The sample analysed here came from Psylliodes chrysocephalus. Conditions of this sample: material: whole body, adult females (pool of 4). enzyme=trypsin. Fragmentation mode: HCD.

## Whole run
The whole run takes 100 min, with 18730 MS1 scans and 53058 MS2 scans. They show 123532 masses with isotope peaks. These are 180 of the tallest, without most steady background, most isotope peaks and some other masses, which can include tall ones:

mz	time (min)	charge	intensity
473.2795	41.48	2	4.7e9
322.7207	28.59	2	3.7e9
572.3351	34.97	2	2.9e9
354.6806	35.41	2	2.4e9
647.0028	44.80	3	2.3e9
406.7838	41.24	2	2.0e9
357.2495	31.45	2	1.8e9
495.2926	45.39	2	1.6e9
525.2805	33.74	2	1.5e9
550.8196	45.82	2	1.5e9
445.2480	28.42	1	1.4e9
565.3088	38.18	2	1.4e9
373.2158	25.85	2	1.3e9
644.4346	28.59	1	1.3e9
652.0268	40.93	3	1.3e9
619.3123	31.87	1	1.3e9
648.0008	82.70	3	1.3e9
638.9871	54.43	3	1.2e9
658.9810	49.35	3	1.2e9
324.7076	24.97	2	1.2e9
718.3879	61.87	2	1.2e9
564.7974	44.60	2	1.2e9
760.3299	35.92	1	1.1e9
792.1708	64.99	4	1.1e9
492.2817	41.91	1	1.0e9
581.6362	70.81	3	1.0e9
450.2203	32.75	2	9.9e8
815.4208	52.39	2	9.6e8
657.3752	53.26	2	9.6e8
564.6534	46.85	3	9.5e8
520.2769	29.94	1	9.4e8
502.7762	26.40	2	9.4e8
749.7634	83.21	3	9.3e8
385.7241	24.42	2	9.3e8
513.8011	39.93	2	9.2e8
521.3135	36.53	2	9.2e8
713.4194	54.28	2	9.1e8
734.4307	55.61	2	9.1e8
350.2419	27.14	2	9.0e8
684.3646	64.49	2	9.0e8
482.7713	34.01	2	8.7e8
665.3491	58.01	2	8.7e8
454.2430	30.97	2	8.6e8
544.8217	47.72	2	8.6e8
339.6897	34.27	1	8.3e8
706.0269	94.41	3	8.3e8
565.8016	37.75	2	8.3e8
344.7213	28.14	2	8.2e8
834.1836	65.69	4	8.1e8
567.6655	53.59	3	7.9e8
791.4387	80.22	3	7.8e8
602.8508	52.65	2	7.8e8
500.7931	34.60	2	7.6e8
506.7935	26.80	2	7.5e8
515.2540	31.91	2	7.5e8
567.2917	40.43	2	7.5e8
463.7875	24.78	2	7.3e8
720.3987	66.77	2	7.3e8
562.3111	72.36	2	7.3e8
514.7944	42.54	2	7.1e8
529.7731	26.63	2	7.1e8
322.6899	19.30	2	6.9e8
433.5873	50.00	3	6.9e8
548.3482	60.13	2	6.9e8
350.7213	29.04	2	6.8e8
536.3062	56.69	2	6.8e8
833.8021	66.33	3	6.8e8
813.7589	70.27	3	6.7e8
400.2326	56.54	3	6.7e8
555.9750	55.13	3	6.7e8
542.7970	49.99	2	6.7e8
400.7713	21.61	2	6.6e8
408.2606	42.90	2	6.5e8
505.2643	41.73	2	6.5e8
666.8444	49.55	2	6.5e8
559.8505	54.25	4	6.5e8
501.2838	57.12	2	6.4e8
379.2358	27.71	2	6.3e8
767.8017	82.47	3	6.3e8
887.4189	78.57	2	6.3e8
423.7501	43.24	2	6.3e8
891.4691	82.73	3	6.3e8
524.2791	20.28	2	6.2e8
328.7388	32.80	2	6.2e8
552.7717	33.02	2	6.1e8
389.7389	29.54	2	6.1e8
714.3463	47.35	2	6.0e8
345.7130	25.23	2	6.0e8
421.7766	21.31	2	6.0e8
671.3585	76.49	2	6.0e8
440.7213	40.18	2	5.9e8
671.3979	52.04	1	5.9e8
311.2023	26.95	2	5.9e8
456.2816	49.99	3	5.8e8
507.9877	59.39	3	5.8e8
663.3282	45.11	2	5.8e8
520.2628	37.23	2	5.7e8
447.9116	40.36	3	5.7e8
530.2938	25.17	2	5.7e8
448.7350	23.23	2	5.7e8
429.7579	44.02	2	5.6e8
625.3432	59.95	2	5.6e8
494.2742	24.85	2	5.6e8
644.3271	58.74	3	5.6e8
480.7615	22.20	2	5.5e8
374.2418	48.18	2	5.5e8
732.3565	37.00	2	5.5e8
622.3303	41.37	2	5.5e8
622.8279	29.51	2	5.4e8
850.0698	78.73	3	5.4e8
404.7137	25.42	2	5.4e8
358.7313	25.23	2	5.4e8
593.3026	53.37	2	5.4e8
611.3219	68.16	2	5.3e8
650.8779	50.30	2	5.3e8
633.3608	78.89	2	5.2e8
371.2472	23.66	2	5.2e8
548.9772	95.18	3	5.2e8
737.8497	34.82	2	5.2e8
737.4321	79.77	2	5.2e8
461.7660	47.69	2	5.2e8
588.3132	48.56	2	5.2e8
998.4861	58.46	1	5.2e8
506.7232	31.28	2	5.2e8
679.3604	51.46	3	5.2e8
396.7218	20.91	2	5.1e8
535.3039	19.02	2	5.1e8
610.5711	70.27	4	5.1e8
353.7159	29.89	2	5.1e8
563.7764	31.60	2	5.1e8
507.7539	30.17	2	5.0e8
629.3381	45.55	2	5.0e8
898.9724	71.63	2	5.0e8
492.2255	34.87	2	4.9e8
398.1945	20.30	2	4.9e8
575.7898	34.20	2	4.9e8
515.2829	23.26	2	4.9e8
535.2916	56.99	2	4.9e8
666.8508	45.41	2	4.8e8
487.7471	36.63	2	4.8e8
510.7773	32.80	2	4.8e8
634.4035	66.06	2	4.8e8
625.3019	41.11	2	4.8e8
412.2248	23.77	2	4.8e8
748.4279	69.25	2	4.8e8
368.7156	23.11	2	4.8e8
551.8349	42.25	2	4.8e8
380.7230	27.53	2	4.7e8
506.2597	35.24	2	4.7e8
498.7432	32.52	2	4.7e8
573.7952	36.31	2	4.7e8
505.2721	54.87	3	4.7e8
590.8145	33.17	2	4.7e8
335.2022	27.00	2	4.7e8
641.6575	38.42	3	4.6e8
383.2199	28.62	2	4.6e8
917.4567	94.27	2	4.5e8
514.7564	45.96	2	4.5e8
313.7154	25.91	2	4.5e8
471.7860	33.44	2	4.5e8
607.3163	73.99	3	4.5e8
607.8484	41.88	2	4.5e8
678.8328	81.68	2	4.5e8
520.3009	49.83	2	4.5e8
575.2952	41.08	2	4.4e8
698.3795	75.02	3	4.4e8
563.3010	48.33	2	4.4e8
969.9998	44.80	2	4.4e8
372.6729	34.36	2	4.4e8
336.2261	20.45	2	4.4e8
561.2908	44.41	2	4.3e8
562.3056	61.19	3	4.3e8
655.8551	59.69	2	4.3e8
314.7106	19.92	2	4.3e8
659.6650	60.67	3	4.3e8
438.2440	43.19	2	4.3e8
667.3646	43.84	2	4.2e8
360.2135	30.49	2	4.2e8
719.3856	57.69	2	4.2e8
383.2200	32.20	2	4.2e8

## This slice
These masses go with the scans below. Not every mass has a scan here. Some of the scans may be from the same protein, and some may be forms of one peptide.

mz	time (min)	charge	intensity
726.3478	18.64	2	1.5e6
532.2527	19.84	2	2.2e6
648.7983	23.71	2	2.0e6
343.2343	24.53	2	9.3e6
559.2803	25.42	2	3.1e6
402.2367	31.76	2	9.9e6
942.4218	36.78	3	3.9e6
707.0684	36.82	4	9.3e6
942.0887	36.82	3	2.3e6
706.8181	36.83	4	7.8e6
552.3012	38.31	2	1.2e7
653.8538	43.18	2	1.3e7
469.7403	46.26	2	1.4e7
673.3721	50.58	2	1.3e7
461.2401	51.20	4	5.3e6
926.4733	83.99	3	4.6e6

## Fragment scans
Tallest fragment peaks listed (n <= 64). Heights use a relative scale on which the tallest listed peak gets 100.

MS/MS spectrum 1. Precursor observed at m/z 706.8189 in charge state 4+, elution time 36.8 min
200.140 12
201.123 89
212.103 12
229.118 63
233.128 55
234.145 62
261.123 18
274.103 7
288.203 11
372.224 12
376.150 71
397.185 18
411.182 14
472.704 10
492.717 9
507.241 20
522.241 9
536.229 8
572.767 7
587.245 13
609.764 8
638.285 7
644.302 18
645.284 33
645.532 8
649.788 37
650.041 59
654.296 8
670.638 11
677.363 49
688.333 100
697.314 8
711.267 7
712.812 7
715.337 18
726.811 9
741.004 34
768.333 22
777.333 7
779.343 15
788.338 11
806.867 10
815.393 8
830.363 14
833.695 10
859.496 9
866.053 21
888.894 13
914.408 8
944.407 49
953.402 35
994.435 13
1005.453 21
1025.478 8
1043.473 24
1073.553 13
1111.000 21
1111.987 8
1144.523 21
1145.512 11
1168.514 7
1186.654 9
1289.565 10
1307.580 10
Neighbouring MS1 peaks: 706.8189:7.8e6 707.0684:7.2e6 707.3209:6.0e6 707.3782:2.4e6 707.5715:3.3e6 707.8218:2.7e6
Suggested sequence: VEPYDPNPHYSFAYTVNDAHTGDSK, 99%
Protein: Uncharacterized protein (PSYICH_LOCUS12783, A0A9P0D669)
Annotation:
a2+ 201.123
internal PYD 376.150
b2+ 229.118
y2+ 234.145
y23++++ iso1 650.041
internal PY-CO 233.128
y9+ 944.407
y23++++ 649.788
y20+++ 741.004
y10+ 1043.473
y11+ 1144.523
y18++ 1005.453
y23+++ 866.053
y20++ 1111.000
y5+ 507.241
internal PY 261.123
y7+ 715.337
y6+ 644.302
y21+++ 779.343
y8+ 830.363
internal PYDPN 587.245
internal PN 212.103
y18+++ 670.638
y12+ 1307.580
y9++ 472.704
y12-H2O+ 1289.565
y15++ 806.867
y22+++ 833.695
y10++ 522.241
y12++ 654.296
internal TGD 274.103
y21++ 1168.514
y17+++ 638.285
y11++ 572.767

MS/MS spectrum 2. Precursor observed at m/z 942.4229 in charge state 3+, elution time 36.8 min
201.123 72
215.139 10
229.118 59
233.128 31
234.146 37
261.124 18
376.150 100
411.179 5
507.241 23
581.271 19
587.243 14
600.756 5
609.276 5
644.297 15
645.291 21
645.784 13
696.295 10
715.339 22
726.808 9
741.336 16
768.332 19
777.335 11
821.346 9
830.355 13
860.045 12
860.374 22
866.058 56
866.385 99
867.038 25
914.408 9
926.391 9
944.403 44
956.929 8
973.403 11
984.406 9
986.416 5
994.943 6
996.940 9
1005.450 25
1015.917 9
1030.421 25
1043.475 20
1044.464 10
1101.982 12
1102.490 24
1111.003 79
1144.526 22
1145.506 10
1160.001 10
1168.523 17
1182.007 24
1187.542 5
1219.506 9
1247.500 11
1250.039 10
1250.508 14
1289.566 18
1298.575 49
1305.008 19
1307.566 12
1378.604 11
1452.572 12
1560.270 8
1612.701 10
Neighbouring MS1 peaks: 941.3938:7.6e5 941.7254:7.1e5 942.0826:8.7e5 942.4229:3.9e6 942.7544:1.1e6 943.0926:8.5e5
Suggested sequence: VEPYDPNPHYSFAYTVNDAHTGDSK at M+1, 99%
Protein: Uncharacterized protein (PSYICH_LOCUS12783, A0A9P0D669)
Annotation:
internal PYD 376.150
y20++ 1111.003
a2+ 201.123
b2+ 229.118
y23++ 1298.575
y9+ 944.403
y2+ 234.146
internal PY-CO 233.128
y18++ 1005.450
y20-NH3++ 1102.490
y5+ 507.241
y11+ 1144.526
y7+ 715.339
y12-H2O++ 645.291
y10+ 1043.475
internal PY 261.124
y12-H2O+ 1289.566
y21++ 1168.523
y6+ 644.297
internal PYDPN 587.243
y8+ 830.355
y12-NH3++ 645.784
y20-H2O++ 1101.982
y12+ 1307.566
y13+ 1378.604
y22++ 1250.039
y21-NH3++ 1160.001
y15+ 1612.701
y9-H2O+ 926.391
y18-NH3++ 996.940
y17++ 956.929
internal PNPHY 609.276

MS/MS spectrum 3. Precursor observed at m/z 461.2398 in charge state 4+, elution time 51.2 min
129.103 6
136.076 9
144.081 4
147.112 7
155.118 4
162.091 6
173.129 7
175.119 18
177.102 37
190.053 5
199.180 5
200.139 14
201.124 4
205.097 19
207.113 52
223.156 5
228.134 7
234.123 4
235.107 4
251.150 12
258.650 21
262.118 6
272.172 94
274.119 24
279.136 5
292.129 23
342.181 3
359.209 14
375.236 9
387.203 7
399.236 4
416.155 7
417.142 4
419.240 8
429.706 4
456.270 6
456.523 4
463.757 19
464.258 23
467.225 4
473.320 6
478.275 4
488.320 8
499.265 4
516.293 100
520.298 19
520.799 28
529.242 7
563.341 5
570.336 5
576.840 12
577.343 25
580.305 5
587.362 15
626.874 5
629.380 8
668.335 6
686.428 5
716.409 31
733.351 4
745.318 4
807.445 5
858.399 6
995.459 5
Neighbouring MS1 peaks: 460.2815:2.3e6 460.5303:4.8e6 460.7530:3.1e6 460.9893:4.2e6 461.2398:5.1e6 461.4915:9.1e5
Suggested sequence: SFNILHITDIHYDPR at M+1, 45%; else another sequence or form, 55%
Protein: Sphingomyelin phosphodiesterase (PSYICH_LOCUS6070, A0A9P0GBJ2), if the peptide is right
Annotation:
y2+ 272.172
a2+ 207.113
b8++ iso1 464.258
b8++ 463.757
y1+ 175.119
Y immonium 136.076
internal DIHY 529.242
internal HYD 416.155
b7-H2O+ 807.445
b2+ 235.107
internal HITD 467.225
internal NILH 478.275

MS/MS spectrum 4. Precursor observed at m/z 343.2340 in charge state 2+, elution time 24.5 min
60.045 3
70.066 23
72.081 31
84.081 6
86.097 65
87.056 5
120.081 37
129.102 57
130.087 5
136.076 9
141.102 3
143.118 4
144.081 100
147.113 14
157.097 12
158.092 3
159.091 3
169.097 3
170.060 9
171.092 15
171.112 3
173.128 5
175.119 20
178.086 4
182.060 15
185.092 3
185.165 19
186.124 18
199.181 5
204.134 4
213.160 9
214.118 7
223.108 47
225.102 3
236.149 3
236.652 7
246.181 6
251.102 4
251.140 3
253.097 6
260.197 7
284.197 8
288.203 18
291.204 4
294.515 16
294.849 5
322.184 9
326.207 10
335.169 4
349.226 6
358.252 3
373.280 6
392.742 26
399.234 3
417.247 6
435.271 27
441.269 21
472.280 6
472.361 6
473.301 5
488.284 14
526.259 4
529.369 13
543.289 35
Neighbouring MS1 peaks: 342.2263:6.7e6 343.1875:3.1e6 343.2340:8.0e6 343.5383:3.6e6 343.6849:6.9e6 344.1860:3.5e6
Suggested sequence: IVGVLGK, 25%; else IGIVVGK, 10%; else another sequence or form, 65%
The evidence is split between these peptides.
Protein: CRAL-TRIO domain-containing protein (PSYICH_LOCUS4960, A0A9P0CQF0), if the peptide is right
Annotation, taking the likeliest candidate:
L/I immonium 86.097
y1-H2O+ 129.102
V immonium 72.081
a2+ 185.165
y2-H2O+ 186.124
y1+ 147.113
b2+ 213.160
K-NH3 immonium 84.081
y5+ 473.301
y1-NH3+ 130.087
y2+ 204.134

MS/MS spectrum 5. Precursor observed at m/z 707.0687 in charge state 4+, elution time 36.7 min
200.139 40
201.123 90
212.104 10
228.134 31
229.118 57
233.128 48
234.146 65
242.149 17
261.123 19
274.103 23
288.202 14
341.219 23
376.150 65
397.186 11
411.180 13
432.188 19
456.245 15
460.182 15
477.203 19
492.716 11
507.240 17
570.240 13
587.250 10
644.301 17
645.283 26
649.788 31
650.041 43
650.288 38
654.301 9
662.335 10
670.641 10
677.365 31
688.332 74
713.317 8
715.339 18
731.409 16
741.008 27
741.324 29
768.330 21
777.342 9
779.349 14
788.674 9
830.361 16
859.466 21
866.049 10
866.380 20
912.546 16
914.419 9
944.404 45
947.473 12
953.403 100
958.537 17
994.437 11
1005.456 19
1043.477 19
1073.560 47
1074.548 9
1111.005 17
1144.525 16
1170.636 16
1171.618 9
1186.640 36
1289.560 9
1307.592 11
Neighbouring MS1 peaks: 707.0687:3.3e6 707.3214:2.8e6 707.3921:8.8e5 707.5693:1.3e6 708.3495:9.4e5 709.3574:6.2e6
Suggested sequence: VEPYDPNPHYSFAYTVNDAHTGDSK at M+1, 99%
Protein: Uncharacterized protein (PSYICH_LOCUS12783, A0A9P0D669)
Annotation:
a2+ 201.123
y2+ 234.146
internal PYD 376.150
b2+ 229.118
y9+ 944.404
y23++++ iso1 650.041
b11++ 650.288
y23++++ 649.788
y20+++ 741.008
internal TGD 274.103
y23+++ iso1 866.380
y10+ 1043.477
y18++ 1005.456
y7+ 715.339
y5+ 507.240
y20++ 1111.005
y6+ 644.301
y8+ 830.361
y11+ 1144.525
y21+++ 779.349
y12+ 1307.592
y18+++ 670.641
y23+++ 866.049
internal PYDPN 587.250
y12++ 654.301

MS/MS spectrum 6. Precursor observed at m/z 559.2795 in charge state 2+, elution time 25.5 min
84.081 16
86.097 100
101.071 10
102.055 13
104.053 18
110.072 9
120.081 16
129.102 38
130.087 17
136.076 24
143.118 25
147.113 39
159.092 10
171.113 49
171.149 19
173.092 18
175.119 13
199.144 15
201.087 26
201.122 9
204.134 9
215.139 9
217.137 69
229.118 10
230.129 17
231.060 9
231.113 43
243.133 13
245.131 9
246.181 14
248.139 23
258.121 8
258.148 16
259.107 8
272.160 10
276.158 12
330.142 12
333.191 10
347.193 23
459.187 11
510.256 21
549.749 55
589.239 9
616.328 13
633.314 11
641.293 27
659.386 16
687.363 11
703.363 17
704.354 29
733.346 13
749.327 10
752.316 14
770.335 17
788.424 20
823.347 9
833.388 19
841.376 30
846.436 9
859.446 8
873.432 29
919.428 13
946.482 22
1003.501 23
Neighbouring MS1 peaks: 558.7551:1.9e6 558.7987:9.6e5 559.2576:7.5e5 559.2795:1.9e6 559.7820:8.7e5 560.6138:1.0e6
Suggested sequence: MIDAAGPSIDK, 90%
Protein: AB hydrolase-1 domain-containing protein (PSYICH_LOCUS6482, A0A9P0GCE5)
Annotation:
L/I immonium 86.097
a2+ 217.137
y1+ 147.113
y1-H2O+ 129.102
y9+ 873.432
M immonium 104.053
y1-NH3+ 130.087
K-NH3 immonium 84.081
y6+ 616.328
y7+ 687.363
b2+ 245.131

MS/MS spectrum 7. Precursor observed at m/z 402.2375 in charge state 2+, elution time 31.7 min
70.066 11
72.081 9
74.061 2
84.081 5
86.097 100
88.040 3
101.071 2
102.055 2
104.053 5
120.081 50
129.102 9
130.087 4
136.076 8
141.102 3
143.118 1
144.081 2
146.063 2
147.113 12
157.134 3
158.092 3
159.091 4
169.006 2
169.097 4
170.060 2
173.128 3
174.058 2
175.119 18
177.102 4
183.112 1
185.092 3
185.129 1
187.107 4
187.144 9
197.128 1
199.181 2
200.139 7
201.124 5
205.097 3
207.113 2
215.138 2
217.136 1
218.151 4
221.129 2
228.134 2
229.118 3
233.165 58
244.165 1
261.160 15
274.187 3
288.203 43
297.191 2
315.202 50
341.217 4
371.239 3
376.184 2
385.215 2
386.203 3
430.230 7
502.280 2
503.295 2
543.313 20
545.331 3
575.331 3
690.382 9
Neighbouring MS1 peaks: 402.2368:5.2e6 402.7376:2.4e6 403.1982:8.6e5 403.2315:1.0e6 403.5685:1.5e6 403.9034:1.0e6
Suggested sequence: LFIDPAK, 99%
Protein: H/ACA ribonucleoprotein complex subunit (PSYICH_LOCUS12787, A0A9P0D7K2)
Annotation:
L/I immonium 86.097
a2+ 233.165
y3+ 315.202
F immonium 120.081
y5+ 543.313
b2+ 261.160
y1+ 147.113
P immonium 70.066
y1-H2O+ 129.102
y6+ 690.382
y4+ 430.230
y2-H2O+ 200.139
K-NH3 immonium 84.081
y2-NH3+ 201.124
y2+ 218.151
y1-NH3+ 130.087
internal PA 169.097
internal PA-CO 141.102
internal ID 229.118
D immonium 88.040
y3-H2O+ 297.191
internal FID 376.184

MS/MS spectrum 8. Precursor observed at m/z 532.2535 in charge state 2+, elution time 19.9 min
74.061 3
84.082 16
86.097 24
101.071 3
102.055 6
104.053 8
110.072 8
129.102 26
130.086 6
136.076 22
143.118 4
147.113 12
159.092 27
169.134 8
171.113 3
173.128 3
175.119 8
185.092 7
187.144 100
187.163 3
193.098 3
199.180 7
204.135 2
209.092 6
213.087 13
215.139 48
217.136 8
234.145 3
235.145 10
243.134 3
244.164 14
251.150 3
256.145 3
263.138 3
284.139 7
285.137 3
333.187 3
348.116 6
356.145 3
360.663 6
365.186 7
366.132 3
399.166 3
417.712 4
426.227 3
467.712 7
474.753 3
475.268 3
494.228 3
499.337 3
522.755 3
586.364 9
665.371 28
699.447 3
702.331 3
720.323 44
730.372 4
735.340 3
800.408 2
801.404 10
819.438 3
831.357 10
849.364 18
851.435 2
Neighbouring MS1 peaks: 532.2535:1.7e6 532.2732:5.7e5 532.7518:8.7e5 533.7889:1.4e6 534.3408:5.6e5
Suggested sequence: TLEPEEMSK, 99%
Protein: Sphingomyelin phosphodiesterase (PSYICH_LOCUS6070, A0A9P0GBJ2)
Annotation:
a2+ 187.144
b2+ 215.139
y6+ 720.323
y1-H2O+ 129.102
L/I immonium 86.097
y7+ 849.364
K-NH3 immonium 84.082
y1+ 147.113
y7-H2O+ 831.357
M immonium 104.053
y3+ 365.186
E immonium 102.055
y6++ 360.663
y1-NH3+ 130.086
internal EPE 356.145
internal LE 243.134
y2+ 234.145
a1+ 74.061
y4+ 494.228
Further peaks fit a co-eluting peptide: DSYLSPVKR (2+), giving y1+ 175.119, b3+ 366.132, y4+ 499.337, y5+ 586.364, y6+ 699.447

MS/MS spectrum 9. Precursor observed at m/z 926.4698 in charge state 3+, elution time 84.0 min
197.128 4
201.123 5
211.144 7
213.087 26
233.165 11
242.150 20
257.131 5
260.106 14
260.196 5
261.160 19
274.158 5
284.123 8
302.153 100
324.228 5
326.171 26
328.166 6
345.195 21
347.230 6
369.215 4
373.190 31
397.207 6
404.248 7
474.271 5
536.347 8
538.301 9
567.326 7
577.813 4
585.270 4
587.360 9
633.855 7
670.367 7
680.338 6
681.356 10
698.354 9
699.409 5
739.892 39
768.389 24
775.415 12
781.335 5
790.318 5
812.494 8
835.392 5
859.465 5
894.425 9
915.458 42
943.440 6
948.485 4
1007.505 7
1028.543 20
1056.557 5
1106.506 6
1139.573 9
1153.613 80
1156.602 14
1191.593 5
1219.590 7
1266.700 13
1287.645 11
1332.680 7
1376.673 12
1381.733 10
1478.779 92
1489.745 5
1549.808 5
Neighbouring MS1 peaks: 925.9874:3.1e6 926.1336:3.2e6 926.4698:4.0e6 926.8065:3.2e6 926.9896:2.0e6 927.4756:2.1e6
Suggested sequence: IFVGGISANTTEGELMQLFSNYGTVK at M+1, 99%
Protein: RRM domain-containing protein (PSYICH_LOCUS195, A0A9P0CDY3)
Annotation:
y8+ 915.458
internal LMQ 373.190
y7+ 768.389
y9+ 1028.543
b2+ 261.160
y10+ 1156.602
b14+ 1376.673
y11+ 1287.645
a2+ 233.165
y6+ 681.356
b6+ 587.360
y10-NH3+ 1139.573
y4+ 404.248
y3+ 347.230
b5+ 474.271
b9+ 859.465
b15+ 1489.745

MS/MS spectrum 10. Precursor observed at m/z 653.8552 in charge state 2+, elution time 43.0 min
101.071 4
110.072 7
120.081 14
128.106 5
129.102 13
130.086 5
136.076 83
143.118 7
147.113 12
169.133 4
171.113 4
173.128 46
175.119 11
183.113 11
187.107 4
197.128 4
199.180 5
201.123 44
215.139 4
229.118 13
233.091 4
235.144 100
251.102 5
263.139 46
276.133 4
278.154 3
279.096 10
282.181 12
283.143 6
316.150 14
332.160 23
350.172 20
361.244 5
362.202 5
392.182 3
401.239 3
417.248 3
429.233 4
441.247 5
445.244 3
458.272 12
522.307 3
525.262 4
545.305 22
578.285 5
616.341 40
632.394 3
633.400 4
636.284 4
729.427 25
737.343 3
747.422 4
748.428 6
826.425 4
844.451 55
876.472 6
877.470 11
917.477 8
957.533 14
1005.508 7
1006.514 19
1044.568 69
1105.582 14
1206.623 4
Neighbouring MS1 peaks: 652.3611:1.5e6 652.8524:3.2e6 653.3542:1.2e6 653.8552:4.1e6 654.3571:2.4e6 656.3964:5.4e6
Suggested sequence: YVSIDIASPSVR, 99%
Protein: AB hydrolase-1 domain-containing protein (PSYICH_LOCUS6482, A0A9P0GCE5)
Annotation:
a2+ 235.144
Y immonium 136.076
y10+ 1044.568
y8+ 844.451
b2+ 263.139
y6+ 616.341
y7+ 729.427
b3-H2O+ 332.160
y5+ 545.305
b3+ 350.172
internal SID 316.150
y9+ 957.533
internal ID 229.118
y4+ 458.272
y1+ 175.119
y4-NH3+ 441.247
b5+ 578.285
internal VS 187.107
b4-H2O+ 445.244
Further peaks fit a co-eluting peptide: VTVEEDGTITIK (2+), giving y1+ 147.113, b2+ 201.123, y3+ 361.244, b4+ 429.233, y6+ 632.394, y7+ 747.422, y8+ 876.472, y9+ 1005.508

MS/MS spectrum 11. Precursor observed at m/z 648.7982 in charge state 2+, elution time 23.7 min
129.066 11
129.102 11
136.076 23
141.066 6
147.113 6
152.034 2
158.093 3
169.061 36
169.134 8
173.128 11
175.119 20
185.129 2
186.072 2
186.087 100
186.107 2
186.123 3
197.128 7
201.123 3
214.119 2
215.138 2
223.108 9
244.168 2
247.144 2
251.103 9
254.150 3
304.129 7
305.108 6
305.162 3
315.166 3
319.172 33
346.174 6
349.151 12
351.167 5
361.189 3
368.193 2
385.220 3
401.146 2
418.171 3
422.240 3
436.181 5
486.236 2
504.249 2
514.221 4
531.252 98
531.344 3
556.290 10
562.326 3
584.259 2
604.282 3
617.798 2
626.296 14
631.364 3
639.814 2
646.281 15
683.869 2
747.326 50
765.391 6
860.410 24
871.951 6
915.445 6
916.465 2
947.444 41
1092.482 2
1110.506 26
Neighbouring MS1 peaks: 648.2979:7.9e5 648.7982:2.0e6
Suggested sequence: GQYSLTDPDGSR at M+1, 99%
Protein: Uncharacterized protein (PSYICH_LOCUS12783, A0A9P0D669)
Annotation:
b2+ 186.087
y5+ 531.252
y7+ 747.326
y9+ 947.444
b2-NH3+ 169.061
y3+ 319.172
y10+ 1110.506
y8+ 860.410
Y immonium 136.076
y1+ 175.119
y6+ 646.281
b3+ 349.151
internal SL-CO 173.128
internal YS 251.103
internal YS-CO 223.108
internal LT-H2O 197.128
b4+ 436.181
y5-NH3+ 514.221
a2+ 158.093
internal SL 201.123
b4-H2O+ 418.171
internal LT 215.138

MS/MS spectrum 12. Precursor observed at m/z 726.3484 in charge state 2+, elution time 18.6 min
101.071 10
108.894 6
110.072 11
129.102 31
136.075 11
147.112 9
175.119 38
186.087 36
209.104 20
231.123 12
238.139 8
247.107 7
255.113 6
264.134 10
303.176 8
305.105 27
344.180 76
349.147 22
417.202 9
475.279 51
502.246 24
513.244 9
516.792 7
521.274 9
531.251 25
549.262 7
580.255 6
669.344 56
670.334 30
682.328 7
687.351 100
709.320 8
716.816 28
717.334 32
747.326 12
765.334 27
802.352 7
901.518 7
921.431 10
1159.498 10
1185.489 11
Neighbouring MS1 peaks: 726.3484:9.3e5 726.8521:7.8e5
Suggested sequence: GQYSLTDPDGSRR, 85%; else another sequence or form, 15%
Protein: Uncharacterized protein (PSYICH_LOCUS12783, A0A9P0D669)
Annotation:
y6+ 687.351
y6++ 344.180
y6-H2O+ 669.344
y4+ 475.279
y1+ 175.119
b2+ 186.087
prec-H2O++ 717.334
y6-NH3+ 670.334
b7+ 765.334
b5-H2O+ 531.251
b3+ 349.147
b7-H2O+ 747.326
Y immonium 136.075
Q immonium 101.071
internal PDGSR 513.244
a5+ 521.274
b5+ 549.262

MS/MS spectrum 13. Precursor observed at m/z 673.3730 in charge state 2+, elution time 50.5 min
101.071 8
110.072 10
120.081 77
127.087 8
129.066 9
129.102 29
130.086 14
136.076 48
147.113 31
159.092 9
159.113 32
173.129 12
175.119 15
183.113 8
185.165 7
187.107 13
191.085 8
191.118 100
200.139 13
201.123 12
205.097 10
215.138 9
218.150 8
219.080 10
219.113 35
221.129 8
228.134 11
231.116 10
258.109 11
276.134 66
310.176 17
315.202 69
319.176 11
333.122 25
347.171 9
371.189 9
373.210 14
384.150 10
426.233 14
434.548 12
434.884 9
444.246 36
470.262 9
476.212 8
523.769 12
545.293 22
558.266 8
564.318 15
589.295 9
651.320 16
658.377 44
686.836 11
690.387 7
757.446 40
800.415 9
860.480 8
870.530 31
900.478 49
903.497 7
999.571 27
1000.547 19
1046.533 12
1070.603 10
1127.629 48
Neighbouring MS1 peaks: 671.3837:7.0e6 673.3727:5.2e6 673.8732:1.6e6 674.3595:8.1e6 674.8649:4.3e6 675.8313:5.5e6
Suggested sequence: ISELNVVFAPEK, 85%; else another sequence or form, 15%
Protein: Uncharacterized protein (PSYICH_LOCUS5349, A0A9P0GCB6)
Annotation:
F immonium 120.081
y10-H2O+ 1127.629
y4+ 444.246
y1+ 147.113
y1-H2O+ 129.102
y10-H2O++ 564.318
y1-NH3+ 130.086
y4-H2O+ 426.233
y3+ 373.210
b2+ 201.123
a2+ 173.129
b10+ 1070.603
b2-H2O+ 183.113
y6+ 690.387
y8+ 903.497

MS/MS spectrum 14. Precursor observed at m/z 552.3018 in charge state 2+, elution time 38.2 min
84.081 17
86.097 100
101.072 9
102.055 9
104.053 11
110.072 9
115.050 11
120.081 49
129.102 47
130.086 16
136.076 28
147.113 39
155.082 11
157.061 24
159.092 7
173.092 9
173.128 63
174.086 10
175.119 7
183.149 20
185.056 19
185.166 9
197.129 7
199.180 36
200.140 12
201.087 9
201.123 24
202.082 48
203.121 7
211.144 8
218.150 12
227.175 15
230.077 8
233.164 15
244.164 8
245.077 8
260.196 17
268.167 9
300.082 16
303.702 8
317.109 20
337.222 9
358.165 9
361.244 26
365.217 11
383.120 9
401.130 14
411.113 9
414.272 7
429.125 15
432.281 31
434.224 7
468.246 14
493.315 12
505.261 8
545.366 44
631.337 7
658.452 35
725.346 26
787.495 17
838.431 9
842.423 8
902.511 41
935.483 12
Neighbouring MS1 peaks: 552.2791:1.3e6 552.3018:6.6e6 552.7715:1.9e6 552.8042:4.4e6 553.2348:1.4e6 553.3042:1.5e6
Suggested sequence: SNDELLATLK, 99%
Protein: Uncharacterized protein (PSYICH_LOCUS15288, A0A9P0GJB8)
Annotation:
L/I immonium 86.097
b2+ 202.082
y1-H2O+ 129.102
y5+ 545.366
y8+ 902.511
y1+ 147.113
internal LL-CO 199.180
y6+ 658.452
y4+ 432.281
b7-H2O+ 725.346
y3+ 361.244
b3+ 317.109
b2-NH3+ 185.056
K-NH3 immonium 84.081
y2+ 260.196
y7+ 787.495
y1-NH3+ 130.086
b3-NH3+ 300.082
internal LL 227.175
b4-NH3+ 429.125
internal AT-H2O 155.082
a2+ 174.086
E immonium 102.055
internal AT 173.092
internal ND 230.077
internal DE 245.077
y4-H2O+ 414.272

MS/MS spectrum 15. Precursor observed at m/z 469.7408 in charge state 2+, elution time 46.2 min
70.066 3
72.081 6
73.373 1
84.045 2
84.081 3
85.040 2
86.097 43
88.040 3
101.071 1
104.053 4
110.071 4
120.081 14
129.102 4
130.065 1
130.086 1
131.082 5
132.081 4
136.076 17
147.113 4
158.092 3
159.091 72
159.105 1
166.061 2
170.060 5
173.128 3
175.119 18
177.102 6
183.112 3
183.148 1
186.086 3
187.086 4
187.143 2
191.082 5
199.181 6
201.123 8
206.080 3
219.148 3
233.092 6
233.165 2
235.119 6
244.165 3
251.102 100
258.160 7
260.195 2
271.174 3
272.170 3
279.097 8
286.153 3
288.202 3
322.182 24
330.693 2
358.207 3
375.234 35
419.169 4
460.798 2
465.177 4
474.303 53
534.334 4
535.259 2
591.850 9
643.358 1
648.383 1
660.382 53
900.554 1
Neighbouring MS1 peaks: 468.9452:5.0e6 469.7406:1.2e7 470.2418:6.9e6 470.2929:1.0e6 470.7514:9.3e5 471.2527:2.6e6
Suggested sequence: DYWVSIR, 95%
Protein: H/ACA ribonucleoprotein complex subunit (PSYICH_LOCUS12787, A0A9P0D7K2)
Annotation:
a2+ 251.102
W immonium 159.091
y5+ 660.382
y4+ 474.303
L/I immonium 86.097
y3+ 375.234
y5-NH3++ 322.182
y1+ 175.119
Y immonium 136.076
b2+ 279.097
internal SI 201.123
internal WV-CO 258.160
V immonium 72.081
b3+ 465.177
a1+ 88.040
internal SI-CO 173.128
y2+ 288.202
y3-NH3+ 358.207
internal WV 286.153
internal SI-H2O 183.112
y2-NH3+ 271.174
y1-NH3+ 158.092
y5++ 330.693
y5-NH3+ 643.358

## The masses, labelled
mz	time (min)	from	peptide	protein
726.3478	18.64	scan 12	GQYSLTDPDGSRR	Uncharacterized protein (A0A9P0D669)
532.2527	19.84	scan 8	TLEPEEMSK	Sphingomyelin phosphodiesterase (A0A9P0GBJ2)
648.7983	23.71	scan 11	GQYSLTDPDGSR at M+1	Uncharacterized protein (A0A9P0D669)
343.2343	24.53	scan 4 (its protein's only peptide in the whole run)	IVGVLGK (only a guess)	CRAL-TRIO domain-containing protein (A0A9P0CQF0), if the peptide is right (rests on one peptide)
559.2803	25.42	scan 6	MIDAAGPSIDK	AB hydrolase-1 domain-containing protein (A0A9P0GCE5)
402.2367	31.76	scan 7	LFIDPAK	H/ACA ribonucleoprotein complex subunit (A0A9P0D7K2)
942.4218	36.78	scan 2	VEPYDPNPHYSFAYTVNDAHTGDSK at M+1	Uncharacterized protein (A0A9P0D669)
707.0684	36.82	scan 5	VEPYDPNPHYSFAYTVNDAHTGDSK at M+1	Uncharacterized protein (A0A9P0D669)
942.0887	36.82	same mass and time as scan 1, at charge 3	VEPYDPNPHYSFAYTVNDAHTGDSK	Uncharacterized protein (A0A9P0D669)
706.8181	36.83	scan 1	VEPYDPNPHYSFAYTVNDAHTGDSK	Uncharacterized protein (A0A9P0D669)
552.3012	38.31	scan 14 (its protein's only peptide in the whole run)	SNDELLATLK	Uncharacterized protein (A0A9P0GJB8) (rests on one peptide)
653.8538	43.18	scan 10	YVSIDIASPSVR	AB hydrolase-1 domain-containing protein (A0A9P0GCE5)
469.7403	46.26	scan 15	DYWVSIR	H/ACA ribonucleoprotein complex subunit (A0A9P0D7K2)
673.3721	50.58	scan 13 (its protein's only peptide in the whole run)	ISELNVVFAPEK	Uncharacterized protein (A0A9P0GCB6) (rests on one peptide)
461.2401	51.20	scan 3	SFNILHITDIHYDPR at M+1 (only a guess)	Sphingomyelin phosphodiesterase (A0A9P0GBJ2), if the peptide is right
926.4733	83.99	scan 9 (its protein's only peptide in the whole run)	IFVGGISANTTEGELMQLFSNYGTVK at M+1	RRM domain-containing protein (A0A9P0CDY3) (rests on one peptide)

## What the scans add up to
- Scans 1, 2, 5, 11 and 12: 3 peptides of Uncharacterized protein (PSYICH_LOCUS12783, A0A9P0D669). These scans cover residues 63-87 and 100-112 of its 137 residues.
- Scans 6 and 10: 2 peptides of AB hydrolase-1 domain-containing protein (PSYICH_LOCUS6482, A0A9P0GCE5). These scans cover residues 137-148 and 153-163 of its 310 residues.
- Scans 7 and 15: 2 peptides of H/ACA ribonucleoprotein complex subunit (PSYICH_LOCUS12787, A0A9P0D7K2). These scans cover residues 101-107 and 123-129 of its 233 residues.